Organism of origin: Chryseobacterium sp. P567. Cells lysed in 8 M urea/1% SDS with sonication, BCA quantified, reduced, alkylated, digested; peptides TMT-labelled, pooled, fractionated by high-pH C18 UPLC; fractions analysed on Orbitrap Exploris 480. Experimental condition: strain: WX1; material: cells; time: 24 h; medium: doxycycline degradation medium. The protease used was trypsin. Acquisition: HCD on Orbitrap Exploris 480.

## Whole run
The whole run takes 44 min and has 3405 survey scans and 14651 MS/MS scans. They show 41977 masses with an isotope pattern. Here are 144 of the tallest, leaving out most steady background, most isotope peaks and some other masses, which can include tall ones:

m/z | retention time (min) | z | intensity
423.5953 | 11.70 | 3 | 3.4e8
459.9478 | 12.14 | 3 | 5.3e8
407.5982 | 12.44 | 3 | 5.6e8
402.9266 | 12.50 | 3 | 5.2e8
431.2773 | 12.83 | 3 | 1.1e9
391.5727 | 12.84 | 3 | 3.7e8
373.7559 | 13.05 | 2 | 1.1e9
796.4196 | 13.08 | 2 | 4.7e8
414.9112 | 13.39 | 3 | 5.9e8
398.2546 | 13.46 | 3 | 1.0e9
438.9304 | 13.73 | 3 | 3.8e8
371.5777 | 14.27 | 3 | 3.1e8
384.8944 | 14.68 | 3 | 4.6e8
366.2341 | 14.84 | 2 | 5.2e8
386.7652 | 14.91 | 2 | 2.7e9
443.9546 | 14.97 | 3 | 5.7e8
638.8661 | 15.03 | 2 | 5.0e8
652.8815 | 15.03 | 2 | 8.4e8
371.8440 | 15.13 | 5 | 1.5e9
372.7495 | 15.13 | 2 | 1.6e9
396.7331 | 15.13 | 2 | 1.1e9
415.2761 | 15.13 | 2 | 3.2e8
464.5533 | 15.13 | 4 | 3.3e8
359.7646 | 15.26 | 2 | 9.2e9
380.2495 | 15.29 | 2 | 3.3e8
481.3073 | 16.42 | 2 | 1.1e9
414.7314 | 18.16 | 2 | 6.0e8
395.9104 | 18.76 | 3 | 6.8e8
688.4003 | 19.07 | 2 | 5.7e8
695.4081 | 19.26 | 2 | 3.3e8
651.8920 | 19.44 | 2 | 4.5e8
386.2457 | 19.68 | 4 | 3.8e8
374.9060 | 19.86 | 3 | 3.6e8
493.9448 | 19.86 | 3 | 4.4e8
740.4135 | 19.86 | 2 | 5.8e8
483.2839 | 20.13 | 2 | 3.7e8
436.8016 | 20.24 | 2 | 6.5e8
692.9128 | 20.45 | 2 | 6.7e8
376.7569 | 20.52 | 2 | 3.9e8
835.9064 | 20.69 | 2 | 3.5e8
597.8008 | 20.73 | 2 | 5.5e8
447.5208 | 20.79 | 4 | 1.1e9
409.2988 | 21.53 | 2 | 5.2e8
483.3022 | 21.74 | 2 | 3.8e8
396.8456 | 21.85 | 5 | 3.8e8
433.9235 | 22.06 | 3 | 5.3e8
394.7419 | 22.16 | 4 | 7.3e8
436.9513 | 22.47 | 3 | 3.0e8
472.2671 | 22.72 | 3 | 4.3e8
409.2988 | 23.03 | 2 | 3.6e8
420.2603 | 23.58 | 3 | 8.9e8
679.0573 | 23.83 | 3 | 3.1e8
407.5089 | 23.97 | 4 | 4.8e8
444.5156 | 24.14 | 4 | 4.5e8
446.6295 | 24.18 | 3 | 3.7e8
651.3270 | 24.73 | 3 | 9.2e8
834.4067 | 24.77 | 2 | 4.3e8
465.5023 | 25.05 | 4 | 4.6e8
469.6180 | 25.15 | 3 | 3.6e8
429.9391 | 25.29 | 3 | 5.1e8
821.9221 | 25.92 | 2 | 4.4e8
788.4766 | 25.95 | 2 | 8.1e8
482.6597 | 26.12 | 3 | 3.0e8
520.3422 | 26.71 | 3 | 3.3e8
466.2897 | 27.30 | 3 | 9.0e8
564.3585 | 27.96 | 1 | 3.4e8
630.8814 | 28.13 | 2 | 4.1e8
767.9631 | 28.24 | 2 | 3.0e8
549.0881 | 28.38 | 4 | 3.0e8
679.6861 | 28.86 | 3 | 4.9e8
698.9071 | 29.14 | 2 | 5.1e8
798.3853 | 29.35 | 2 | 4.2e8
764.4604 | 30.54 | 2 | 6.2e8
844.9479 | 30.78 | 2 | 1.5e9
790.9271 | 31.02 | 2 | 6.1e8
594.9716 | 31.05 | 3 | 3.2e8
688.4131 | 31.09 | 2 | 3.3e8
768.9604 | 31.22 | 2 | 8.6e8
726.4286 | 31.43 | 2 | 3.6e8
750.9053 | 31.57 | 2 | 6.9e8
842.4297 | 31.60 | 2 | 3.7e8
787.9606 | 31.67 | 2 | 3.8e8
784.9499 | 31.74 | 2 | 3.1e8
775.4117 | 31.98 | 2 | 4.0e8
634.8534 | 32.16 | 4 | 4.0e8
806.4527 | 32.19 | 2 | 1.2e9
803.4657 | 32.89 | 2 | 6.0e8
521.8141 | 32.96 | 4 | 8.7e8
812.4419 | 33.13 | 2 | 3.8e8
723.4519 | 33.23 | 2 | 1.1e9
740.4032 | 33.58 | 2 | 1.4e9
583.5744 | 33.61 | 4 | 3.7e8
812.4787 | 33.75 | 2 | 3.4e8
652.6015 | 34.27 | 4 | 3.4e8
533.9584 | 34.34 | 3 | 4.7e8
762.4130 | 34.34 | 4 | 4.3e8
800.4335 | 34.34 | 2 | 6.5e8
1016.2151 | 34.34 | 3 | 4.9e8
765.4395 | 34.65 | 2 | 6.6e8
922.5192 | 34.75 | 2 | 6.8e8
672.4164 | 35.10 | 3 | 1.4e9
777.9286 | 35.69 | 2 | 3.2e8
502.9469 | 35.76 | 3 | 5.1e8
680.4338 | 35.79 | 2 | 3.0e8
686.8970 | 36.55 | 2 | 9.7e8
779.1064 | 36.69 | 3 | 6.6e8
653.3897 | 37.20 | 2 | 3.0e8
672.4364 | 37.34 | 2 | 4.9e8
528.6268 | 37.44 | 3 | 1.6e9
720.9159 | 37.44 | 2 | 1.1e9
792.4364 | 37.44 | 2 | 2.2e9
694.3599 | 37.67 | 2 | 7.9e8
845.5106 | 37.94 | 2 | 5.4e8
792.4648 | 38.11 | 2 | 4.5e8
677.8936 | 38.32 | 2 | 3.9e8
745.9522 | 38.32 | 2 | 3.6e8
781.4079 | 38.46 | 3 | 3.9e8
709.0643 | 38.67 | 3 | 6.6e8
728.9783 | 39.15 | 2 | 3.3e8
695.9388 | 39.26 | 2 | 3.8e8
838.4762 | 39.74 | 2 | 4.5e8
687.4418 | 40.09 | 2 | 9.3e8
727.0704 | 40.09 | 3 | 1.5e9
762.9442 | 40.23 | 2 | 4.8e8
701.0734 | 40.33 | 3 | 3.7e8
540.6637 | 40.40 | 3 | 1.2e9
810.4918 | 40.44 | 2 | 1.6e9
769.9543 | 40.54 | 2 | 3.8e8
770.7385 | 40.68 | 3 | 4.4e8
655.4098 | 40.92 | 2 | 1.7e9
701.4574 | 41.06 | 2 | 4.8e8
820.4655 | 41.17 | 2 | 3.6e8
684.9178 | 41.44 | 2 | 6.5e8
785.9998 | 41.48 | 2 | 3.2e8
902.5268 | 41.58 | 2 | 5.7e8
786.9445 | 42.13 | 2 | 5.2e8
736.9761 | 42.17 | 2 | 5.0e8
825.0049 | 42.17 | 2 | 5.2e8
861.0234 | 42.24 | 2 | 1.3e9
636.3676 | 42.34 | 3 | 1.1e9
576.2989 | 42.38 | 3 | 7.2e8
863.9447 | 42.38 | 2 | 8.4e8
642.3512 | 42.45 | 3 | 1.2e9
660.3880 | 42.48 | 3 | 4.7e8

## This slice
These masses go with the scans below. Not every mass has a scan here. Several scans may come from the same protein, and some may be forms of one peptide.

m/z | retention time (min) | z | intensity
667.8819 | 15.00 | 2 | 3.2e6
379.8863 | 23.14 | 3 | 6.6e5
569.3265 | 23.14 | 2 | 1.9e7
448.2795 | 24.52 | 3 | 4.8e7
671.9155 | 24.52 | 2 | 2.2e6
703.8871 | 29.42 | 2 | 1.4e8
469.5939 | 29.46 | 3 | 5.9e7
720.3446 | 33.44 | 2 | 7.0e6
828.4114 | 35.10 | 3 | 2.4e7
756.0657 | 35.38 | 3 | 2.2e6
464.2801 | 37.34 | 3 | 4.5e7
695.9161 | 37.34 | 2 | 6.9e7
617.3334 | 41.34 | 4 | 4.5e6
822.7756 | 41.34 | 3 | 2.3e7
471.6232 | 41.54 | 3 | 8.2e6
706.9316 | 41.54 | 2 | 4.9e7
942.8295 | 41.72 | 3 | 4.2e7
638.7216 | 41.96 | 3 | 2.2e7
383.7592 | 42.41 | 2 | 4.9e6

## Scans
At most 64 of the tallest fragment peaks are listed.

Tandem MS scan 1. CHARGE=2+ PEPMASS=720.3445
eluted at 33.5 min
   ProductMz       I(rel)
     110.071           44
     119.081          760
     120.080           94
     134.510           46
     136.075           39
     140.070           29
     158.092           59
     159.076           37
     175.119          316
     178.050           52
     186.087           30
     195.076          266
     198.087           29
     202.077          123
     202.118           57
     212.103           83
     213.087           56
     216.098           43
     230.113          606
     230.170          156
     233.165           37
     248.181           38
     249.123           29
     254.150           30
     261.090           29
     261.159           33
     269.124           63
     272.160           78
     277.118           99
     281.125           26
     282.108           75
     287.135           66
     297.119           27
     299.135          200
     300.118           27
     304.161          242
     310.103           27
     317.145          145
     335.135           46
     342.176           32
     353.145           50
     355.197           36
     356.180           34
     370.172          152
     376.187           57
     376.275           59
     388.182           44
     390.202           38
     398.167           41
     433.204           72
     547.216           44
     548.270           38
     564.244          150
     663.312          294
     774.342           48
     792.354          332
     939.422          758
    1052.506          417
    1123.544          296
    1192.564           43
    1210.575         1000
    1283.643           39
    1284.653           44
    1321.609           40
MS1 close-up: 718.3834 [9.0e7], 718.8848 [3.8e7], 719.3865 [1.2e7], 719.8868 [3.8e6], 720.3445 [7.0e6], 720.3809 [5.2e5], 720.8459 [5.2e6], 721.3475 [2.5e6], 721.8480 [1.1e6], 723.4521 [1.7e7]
Candidates, best first:
1. TQSALFEVMEER: 99%
Peak annotations:
1210.575  y10
939.422  y7
230.113  b2
1052.506  y8
792.354  y6
175.119  y1
1123.544  y9
663.312  y5
304.161  y2
299.135  b3-H2O
370.172  b4-H2O
564.244  y4
317.145  b3
277.118  int. FE
120.080  F immonium
212.103  b2-H2O
272.160  int. SAL
433.204  y3
287.135  y2-NH3
158.092  y1-NH3
376.187  int. FEV
202.118  a2
213.087  b2-NH3
774.342  y6-H2O
547.216  y4-NH3
388.182  b4
216.098  int. QS
1192.564  y10-H2O
1321.609  y11-NH3
390.202  int. LFE
233.165  int. LF-CO
159.076  int. SA
261.159  int. LF
254.150  int. SAL-H2O
249.123  int. FE-CO
198.087  int. QS-H2O
261.090  int. ME
300.118  b3-NH3

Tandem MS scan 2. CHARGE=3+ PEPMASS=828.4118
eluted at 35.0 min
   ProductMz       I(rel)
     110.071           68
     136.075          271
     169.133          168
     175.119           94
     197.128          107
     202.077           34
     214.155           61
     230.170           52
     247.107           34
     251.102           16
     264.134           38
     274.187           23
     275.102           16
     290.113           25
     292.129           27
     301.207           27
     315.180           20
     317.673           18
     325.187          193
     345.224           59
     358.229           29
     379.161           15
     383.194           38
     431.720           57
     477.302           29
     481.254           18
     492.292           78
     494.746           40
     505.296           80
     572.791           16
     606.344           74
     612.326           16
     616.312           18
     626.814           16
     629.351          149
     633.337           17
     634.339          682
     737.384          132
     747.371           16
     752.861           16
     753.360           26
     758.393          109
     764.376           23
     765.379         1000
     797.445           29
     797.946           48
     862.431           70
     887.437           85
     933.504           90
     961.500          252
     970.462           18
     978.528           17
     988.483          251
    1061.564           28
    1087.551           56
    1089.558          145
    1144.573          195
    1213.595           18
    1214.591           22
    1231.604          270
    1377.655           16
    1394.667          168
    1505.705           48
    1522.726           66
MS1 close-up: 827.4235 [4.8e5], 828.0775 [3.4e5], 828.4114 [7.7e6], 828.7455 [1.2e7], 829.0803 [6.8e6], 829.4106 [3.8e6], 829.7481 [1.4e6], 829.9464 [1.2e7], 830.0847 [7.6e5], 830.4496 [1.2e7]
Candidates, best first:
1. (+229.16)-AGFEMPVQYSGVTEEHFAVR: 99%
Peak annotations:
765.379  b5
634.339  b4
136.075  Y immonium
1231.604  y11
961.500  b7
988.483  y8
1144.573  y10
325.187  int. PVQ
1394.667  y12
169.133  int. PV-CO
629.351  y5
1089.558  b8
737.384  a5
758.393  y6
197.128  int. PV
175.119  y1
933.504  a7
887.437  y7
505.296  b3
492.292  y4
606.344  a4
862.431  b6
110.071  H immonium
1522.726  y13
345.224  y3
1087.551  y9
230.170  intact tag
1505.705  y13-NH3
494.746  y8²⁺
264.134  int. QY-CO
358.229  b2
477.302  a3
1061.564  a8
301.207  b1
292.129  int. QY
753.360  y13-NH3²⁺
274.187  y2
1214.591  y11-H2O M+1
315.180  y5²⁺
1213.595  y11-H2O
616.312  y11²⁺
752.861  y13-H2O²⁺
251.102  int. YS
572.791  y10²⁺
612.326  y5-NH3
747.371  b5-H2O
379.161  int. QYS

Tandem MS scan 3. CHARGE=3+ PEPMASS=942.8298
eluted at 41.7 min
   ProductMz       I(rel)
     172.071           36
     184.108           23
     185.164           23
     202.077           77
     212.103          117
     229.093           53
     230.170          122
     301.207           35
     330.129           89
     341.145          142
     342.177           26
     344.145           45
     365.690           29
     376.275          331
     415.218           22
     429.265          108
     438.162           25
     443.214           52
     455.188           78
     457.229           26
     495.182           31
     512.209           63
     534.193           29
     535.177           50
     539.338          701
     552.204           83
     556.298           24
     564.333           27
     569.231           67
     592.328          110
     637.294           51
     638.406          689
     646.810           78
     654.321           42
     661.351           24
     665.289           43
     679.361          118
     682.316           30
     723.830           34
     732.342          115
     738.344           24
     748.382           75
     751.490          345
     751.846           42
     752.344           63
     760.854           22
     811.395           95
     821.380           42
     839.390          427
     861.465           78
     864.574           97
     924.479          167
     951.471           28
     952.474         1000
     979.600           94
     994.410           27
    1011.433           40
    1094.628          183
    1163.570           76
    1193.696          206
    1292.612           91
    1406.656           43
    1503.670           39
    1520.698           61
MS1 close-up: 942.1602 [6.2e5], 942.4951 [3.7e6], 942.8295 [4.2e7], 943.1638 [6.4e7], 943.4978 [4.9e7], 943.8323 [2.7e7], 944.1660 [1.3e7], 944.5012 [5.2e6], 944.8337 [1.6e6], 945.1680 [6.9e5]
Candidates, best first:
1. (+229.16)-AQYSC(+57.02)LPNENGGIVDDLIVYK(+229.16): 99%
Peak annotations:
952.474  b6
539.338  y2
638.406  y3
839.390  b5
751.490  y4
376.275  y1
1193.696  y8
1094.628  y7
924.479  a6
341.145  int. PNE
230.170  intact tag
679.361  b4
212.103  int. PN
592.328  b3
429.265  b2
864.574  y5
811.395  a5
979.600  y6
1292.612  b9
330.129  int. VDD
455.188  int. PNEN
1163.570  b8
569.231  int. PNENGG
512.209  int. PNENG
1520.698  b12
229.093  int. NGG
443.214  int. IVDD
344.145  int. DDL
1406.656  b10
821.380  b5-H2O
1503.670  b12-NH3
172.071  int. NG
301.207  b1
564.333  a3
457.229  int. DDLI
342.177  int. NGGI
661.351  b4-H2O
184.108  int. PN-CO

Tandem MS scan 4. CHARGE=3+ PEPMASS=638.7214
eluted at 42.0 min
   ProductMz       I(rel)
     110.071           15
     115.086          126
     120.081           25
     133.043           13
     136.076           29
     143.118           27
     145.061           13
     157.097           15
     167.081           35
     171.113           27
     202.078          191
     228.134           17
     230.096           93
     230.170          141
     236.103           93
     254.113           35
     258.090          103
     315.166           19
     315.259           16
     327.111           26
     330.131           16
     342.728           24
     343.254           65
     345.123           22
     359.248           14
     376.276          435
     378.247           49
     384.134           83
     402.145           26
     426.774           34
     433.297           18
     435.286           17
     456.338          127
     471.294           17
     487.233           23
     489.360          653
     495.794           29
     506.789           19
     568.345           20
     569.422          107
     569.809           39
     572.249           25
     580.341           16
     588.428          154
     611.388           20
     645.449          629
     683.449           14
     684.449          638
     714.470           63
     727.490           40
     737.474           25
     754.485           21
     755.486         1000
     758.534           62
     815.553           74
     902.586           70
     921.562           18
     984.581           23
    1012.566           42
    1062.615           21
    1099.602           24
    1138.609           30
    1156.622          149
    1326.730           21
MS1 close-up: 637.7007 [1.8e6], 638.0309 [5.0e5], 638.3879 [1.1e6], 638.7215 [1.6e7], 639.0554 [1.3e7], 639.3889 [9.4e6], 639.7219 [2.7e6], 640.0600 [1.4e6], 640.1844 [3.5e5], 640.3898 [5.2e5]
Candidates, best first:
1. (+229.16)-LLIDAPC(+57.02)SGLGVLK(+229.16): 99%
Peak annotations:
755.486  b5
489.360  y2
684.449  b4
645.449  y4
376.276  y1
588.428  y3
1156.622  b9
230.170  intact tag
456.338  b2
569.422  b3
258.090  int. PC(+57.02)
230.096  int. PC(+57.02)-CO
815.553  y6
902.586  y7
343.254  b1
758.534  y5
1012.566  b7
727.490  a5
1138.609  b9-H2O
171.113  int. GL
143.118  int. GL-CO
327.111  int. PC(+57.02)S-H2O
402.145  int. PC(+57.02)SG
572.249  int. PC(+57.02)SGLG
737.474  b5-H2O
1099.602  b8
984.581  a7
345.123  int. PC(+57.02)S
1062.615  y8
1326.730  b11
315.166  int. SGLG
228.134  int. GLG
315.259  a1
580.341  y9²⁺
157.097  int. GV
359.248  y1-NH3
133.043  C(cam) immonium
145.061  int. SG

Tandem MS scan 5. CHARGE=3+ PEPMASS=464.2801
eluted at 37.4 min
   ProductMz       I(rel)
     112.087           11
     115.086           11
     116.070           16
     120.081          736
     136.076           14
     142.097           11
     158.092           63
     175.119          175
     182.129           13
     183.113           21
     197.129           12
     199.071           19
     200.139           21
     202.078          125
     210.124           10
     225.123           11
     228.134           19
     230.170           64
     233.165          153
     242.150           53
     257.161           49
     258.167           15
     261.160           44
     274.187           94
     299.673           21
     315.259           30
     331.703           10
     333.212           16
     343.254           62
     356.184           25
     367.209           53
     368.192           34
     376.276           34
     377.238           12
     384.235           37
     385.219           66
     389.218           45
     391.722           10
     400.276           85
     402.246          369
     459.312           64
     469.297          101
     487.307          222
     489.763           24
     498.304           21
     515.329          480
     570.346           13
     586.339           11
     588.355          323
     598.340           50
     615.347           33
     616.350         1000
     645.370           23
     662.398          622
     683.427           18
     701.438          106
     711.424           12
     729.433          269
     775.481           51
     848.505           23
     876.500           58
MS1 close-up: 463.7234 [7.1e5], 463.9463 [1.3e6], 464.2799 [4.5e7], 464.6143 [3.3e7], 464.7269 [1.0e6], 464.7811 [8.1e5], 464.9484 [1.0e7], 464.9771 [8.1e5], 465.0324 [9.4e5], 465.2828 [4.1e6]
Candidates, best first:
1. (+229.16)-LGSEIFIQVR: 99%
Peak annotations:
616.350  b4
120.081  F immonium
662.398  y5
515.329  y4
402.246  y3
588.355  a4
729.433  b5
487.307  b3
175.119  y1
233.165  int. IF-CO
701.438  a5
469.297  b3-H2O
274.187  y2
400.276  b2
385.219  y3-NH3
459.312  a3
230.170  intact tag
158.092  y1-NH3
343.254  b1
876.500  b6
242.150  int. IQ
775.481  y6
598.340  b4-H2O
257.161  y2-NH3
389.218  int. FIQ
261.160  int. IF
384.235  y3-H2O
315.259  a1
645.370  y5-NH3
848.505  a6
498.304  y4-NH3
200.139  int. QV-CO
228.134  int. QV
258.167  y4²⁺
711.424  b5-H2O
112.087  R-NH3 immonium
331.703  y5²⁺

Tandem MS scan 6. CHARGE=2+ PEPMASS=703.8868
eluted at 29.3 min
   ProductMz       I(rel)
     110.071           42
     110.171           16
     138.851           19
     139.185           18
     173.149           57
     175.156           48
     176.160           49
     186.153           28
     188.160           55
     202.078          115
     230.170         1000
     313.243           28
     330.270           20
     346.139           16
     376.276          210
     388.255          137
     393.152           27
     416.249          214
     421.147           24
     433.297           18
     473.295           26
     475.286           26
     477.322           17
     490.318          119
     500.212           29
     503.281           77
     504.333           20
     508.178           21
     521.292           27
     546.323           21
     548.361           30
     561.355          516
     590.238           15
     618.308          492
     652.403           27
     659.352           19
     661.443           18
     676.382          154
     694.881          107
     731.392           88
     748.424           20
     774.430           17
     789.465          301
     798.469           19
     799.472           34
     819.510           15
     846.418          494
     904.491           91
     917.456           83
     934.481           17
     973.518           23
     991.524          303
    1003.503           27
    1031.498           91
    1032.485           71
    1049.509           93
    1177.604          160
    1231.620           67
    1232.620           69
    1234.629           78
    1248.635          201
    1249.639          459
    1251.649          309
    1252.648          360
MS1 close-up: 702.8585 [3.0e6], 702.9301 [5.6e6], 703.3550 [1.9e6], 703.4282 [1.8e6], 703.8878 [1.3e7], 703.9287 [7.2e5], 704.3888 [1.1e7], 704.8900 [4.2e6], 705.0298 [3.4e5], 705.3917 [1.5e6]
Candidates, best first:
1. (+229.16)-WSDLDANK(+229.16): 99%
Peak annotations:
230.170  intact tag
561.355  y3
846.418  b5
618.308  b3
991.524  y7
789.465  y5
416.249  b1
376.276  y1
676.382  y4
388.255  a1
490.318  y2
694.881  precursor-H2O²⁺
1031.498  b7
904.491  y6
731.392  b4
917.456  b6
503.281  b2
1003.503  a7
475.286  a2
473.295  y2-NH3
973.518  y7-H2O
659.352  y4-NH3

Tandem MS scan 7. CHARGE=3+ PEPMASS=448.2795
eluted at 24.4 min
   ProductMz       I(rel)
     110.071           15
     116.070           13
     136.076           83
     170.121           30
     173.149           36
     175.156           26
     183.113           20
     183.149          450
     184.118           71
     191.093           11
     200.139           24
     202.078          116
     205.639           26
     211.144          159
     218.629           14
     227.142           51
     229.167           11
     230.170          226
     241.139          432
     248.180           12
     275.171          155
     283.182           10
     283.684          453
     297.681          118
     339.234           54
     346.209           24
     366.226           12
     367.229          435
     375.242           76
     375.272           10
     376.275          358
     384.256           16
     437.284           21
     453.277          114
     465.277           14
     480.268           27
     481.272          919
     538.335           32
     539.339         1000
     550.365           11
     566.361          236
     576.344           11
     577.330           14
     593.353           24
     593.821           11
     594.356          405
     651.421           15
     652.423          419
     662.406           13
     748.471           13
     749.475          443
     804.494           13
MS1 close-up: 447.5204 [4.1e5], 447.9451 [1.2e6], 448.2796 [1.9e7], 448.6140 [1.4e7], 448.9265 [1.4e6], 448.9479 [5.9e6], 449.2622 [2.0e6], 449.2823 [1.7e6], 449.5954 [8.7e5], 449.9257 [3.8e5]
Candidates, best first:
1. (+229.16)-HNIPLYK(+229.16): 99%
Peak annotations:
539.339  y2
481.272  b2
183.149  int. IP-CO
749.475  y4
367.229  b1
241.139  b2²⁺
652.423  y3
594.356  b3
376.275  y1
566.361  a3
230.170  intact tag
211.144  int. IP
297.681  b3²⁺
453.277  a2
136.076  Y immonium
375.242  y4²⁺
184.118  b1²⁺
339.234  a1
346.209  b4²⁺
110.071  H immonium
577.330  b3-NH3
804.494  b5
576.344  b3-H2O

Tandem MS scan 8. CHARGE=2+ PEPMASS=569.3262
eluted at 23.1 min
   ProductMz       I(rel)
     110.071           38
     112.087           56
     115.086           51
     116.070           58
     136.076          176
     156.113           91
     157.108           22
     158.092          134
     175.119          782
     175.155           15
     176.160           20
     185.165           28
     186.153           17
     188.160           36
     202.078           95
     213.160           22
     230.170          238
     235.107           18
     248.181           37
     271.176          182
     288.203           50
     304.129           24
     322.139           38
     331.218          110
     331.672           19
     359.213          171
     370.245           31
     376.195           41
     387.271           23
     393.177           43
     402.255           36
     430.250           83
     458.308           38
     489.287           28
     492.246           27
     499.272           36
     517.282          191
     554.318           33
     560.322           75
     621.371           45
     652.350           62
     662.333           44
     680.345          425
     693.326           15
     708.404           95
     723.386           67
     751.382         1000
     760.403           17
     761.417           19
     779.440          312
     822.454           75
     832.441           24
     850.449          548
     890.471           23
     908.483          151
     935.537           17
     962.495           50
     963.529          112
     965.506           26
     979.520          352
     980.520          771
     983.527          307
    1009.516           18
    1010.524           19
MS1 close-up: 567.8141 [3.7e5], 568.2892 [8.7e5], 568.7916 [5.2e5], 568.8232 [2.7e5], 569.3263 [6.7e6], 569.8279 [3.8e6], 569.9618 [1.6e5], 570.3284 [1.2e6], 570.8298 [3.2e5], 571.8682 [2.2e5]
Candidates, best first:
1. (+229.16)-EASYAVLR: 99%
Peak annotations:
751.382  b5
175.119  y1
850.449  b6
680.345  b4
779.440  y7
230.170  intact tag
517.282  b3
271.176  y2-NH3
136.076  Y immonium
359.213  b1
158.092  y1-NH3
963.529  b7
331.218  a1
708.404  y6
430.250  b2
822.454  a6
560.322  precursor-H2O²⁺
723.386  a5
652.350  a4
112.087  R-NH3 immonium
288.203  y2
621.371  y5
662.333  b4-H2O
393.177  int. ASYA
458.308  y4
322.139  int. ASY
499.272  b3-H2O
402.255  a2
370.245  y3-NH3
489.287  a3
185.165  int. VL-CO
832.441  b6-H2O
304.129  int. ASY-H2O
387.271  y3
157.108  y1-H2O
213.160  int. VL
235.107  int. YA
935.537  a7

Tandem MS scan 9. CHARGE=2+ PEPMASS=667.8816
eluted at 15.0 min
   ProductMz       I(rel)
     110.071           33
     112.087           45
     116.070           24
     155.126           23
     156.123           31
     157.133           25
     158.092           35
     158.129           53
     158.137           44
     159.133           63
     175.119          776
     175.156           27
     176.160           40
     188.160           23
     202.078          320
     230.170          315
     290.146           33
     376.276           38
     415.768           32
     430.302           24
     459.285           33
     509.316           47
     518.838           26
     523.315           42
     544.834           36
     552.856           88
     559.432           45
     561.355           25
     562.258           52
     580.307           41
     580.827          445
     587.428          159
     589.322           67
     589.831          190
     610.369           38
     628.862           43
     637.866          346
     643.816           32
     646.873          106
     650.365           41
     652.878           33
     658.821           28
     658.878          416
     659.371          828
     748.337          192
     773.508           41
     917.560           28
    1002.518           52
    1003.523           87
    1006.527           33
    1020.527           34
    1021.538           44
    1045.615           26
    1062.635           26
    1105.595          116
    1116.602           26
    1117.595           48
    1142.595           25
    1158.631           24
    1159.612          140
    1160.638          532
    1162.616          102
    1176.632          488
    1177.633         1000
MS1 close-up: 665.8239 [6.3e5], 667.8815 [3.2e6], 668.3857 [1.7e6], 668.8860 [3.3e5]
Candidates, best first:
1. (+229.16)-K(+229.16)WGSQDR: 95%
Peak annotations:
659.371  precursor-NH3²⁺
175.119  y1
1160.638  b6
580.827  b6²⁺
658.878  precursor-H2O²⁺
230.170  intact tag
748.337  y6
587.428  b1
562.258  y5
559.432  a1
112.087  R-NH3 immonium
523.315  b5²⁺
773.508  b2
158.092  y1-NH3
290.146  y2
459.285  b4²⁺
917.560  b4
1045.615  b5

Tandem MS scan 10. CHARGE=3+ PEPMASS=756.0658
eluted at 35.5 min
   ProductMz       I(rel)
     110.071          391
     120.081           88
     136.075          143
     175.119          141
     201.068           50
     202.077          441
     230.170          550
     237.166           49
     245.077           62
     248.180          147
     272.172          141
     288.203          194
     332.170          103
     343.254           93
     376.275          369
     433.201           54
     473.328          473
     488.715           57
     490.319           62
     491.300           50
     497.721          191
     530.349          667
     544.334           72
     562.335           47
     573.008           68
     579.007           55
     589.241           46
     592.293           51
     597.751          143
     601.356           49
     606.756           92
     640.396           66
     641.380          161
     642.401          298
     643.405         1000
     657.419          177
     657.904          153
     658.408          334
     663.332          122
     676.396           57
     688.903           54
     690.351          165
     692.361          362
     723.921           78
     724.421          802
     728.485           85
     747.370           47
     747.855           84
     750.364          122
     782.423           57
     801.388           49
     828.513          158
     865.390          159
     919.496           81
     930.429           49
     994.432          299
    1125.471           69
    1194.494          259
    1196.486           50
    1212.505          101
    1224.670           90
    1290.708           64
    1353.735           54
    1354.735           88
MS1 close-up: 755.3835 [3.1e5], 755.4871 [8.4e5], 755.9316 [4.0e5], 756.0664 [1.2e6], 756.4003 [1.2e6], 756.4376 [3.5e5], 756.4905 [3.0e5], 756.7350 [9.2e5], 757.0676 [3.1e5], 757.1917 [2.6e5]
Candidates, best first:
1. (+229.16)-M(+15.99)TNASDEMSLLAVQGPK(+229.16): 99%
Peak annotations:
530.349  y3
230.170  intact tag
473.328  y2
376.275  y1
658.408  y4
994.432  b7
1194.494  b9-H2O
641.380  y4-NH3
865.390  b6
828.513  y6
663.332  b4
750.364  b5
1212.505  b9
1125.471  b8
640.396  y4-H2O
592.293  b3
801.388  b6-CH4SO
237.166  y2²⁺
930.429  b7-CH4SO

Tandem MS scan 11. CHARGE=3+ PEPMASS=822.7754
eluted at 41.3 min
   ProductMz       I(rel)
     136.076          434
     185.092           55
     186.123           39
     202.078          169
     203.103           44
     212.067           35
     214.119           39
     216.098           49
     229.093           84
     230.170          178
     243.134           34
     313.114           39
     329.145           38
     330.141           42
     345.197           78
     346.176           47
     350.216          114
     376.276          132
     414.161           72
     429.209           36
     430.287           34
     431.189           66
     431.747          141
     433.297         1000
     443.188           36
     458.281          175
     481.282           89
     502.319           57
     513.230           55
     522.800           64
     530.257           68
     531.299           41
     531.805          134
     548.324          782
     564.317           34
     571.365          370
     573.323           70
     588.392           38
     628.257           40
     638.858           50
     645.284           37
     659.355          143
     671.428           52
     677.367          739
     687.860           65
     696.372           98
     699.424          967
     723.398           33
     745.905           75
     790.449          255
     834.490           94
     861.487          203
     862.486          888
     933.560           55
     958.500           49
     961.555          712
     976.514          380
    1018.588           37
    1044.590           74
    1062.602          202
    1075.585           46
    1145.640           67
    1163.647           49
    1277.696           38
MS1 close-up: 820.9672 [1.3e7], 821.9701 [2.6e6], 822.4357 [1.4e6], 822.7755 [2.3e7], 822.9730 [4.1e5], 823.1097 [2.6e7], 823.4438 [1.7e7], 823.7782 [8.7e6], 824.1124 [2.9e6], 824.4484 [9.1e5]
Candidates, best first:
1. (+229.16)-DLLQYVTTNNVDALEN(+0.98)GK(+229.16): 99%
Peak annotations:
433.297  y2
699.424  b4
862.486  b5
548.324  y3
677.367  y4
961.555  b6
136.076  Y immonium
976.514  y7
571.365  b3
790.449  y5
861.487  y6
1062.602  b7
230.170  intact tag
458.281  b2
659.355  y4-H2O
376.276  y1
834.490  a5
229.093  int. NN
345.197  b1
1044.590  b7-H2O
1145.640  b8-H2O
431.189  int. TTNN
933.560  a6
185.092  int. TT-H2O
671.428  a4
216.098  int. TN
958.500  y7-H2O
1163.647  b8
1075.585  y8
203.103  int. TT
330.141  int. TNN
531.299  y3-NH3
214.119  int. NV
186.123  int. NV-CO
329.145  int. NVD
1277.696  b9
429.209  int. TNNV
443.188  int. NNVD
430.287  a2
243.134  int. LE

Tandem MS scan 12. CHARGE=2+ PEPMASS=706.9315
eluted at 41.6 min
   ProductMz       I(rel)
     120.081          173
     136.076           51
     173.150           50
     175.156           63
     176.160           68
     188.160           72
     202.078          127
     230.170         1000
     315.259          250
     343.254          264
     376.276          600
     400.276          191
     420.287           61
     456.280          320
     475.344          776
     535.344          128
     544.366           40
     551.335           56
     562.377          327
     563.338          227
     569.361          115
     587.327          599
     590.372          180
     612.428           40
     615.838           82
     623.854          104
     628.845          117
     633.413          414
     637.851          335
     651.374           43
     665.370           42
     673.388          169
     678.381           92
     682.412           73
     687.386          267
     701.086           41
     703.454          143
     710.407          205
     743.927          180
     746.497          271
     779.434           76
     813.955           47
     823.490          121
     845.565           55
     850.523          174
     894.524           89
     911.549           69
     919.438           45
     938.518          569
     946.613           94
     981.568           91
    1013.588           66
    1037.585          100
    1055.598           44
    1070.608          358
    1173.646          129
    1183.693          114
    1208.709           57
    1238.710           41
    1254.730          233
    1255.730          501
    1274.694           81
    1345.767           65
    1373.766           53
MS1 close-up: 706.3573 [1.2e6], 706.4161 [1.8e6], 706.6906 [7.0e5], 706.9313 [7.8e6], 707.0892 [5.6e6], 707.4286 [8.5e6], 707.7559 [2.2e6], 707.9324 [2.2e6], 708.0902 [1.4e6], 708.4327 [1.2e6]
Candidates, best first:
1. (+229.16)-IGYFLDVK(+229.16): 99%
Peak annotations:
230.170  intact tag
475.344  y2
376.276  y1
938.518  b6
1070.608  y7
343.254  b1
315.259  a1
563.338  b3
710.407  b4
400.276  b2
590.372  y3
850.523  y5
120.081  F immonium
703.454  y4
535.344  a3
823.490  b5
1037.585  b7
682.412  a4
1013.588  y6
136.076  Y immonium

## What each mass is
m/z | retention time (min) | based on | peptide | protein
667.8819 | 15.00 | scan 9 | (+229.16)-K(+229.16)WGSQDR | RsmB/NOP family class I SAM-dependent RNA methyltransferase (A0A411DQ27)
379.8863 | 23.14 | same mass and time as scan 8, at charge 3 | (+229.16)-EASYAVLR | MoxR family ATPase (A0A411DNA2)
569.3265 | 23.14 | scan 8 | (+229.16)-EASYAVLR | MoxR family ATPase (A0A411DNA2)
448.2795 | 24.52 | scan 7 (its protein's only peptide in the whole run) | (+229.16)-HNIPLYK(+229.16) | Phytanoyl-CoA dioxygenase (A0A411DTK6) (rests on one peptide)
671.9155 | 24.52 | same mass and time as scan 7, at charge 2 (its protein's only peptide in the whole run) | (+229.16)-HNIPLYK(+229.16) | Phytanoyl-CoA dioxygenase (A0A411DTK6) (rests on one peptide)
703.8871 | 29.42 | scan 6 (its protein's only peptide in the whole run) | (+229.16)-WSDLDANK(+229.16) | Thioesterase (A0A1Z3W9E8) (rests on one peptide)
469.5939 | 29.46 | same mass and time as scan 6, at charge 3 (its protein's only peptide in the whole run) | (+229.16)-WSDLDANK(+229.16) | Thioesterase (A0A1Z3W9E8) (rests on one peptide)
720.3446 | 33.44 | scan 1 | TQSALFEVMEER | MoxR family ATPase (A0A411DNA2)
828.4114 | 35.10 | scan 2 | (+229.16)-AGFEMPVQYSGVTEEHFAVR | gcvT
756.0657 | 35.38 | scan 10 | (+229.16)-M(+15.99)TNASDEMSLLAVQGPK(+229.16) | gcvT
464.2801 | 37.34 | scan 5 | (+229.16)-LGSEIFIQVR | gcvT
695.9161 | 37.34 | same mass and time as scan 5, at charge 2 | (+229.16)-LGSEIFIQVR | gcvT
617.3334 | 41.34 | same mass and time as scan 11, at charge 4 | (+229.16)-DLLQYVTTNNVDALEN(+0.98)GK(+229.16) | gcvT
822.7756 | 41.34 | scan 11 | (+229.16)-DLLQYVTTNNVDALEN(+0.98)GK(+229.16) | gcvT
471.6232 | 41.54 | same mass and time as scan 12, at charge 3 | (+229.16)-IGYFLDVK(+229.16) | RsmB/NOP family class I SAM-dependent RNA methyltransferase (A0A411DQ27)
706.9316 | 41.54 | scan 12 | (+229.16)-IGYFLDVK(+229.16) | RsmB/NOP family class I SAM-dependent RNA methyltransferase (A0A411DQ27)
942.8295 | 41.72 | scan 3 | (+229.16)-AQYSC(+57.02)LPNENGGIVDDLIVYK(+229.16) | gcvT
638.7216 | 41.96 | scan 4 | (+229.16)-LLIDAPC(+57.02)SGLGVLK(+229.16) | RsmB/NOP family class I SAM-dependent RNA methyltransferase (A0A411DQ27)
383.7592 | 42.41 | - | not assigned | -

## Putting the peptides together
- Scans 1 and 8: 2 peptides of MoxR family ATPase (EU348_11940, A0A411DNA2, Chryseobacterium indologenes). These scans cover residues 144-155 and 305-312 of its 343 residues.
- Scans 2, 3, 5, 10 and 11: 5 peptides of Aminomethyltransferase (gcvT, A0A411DM20, Chryseobacterium indologenes). These scans cover residues 21-40, 63-101, 133-149 and 335-344 of its 358 residues.
- Scans 4, 9 and 12: 3 peptides of RsmB/NOP family class I SAM-dependent RNA methyltransferase (EU348_15360, A0A411DQ27, Chryseobacterium indologenes). These scans cover residues 40-46, 216-223 and 298-311 of its 401 residues.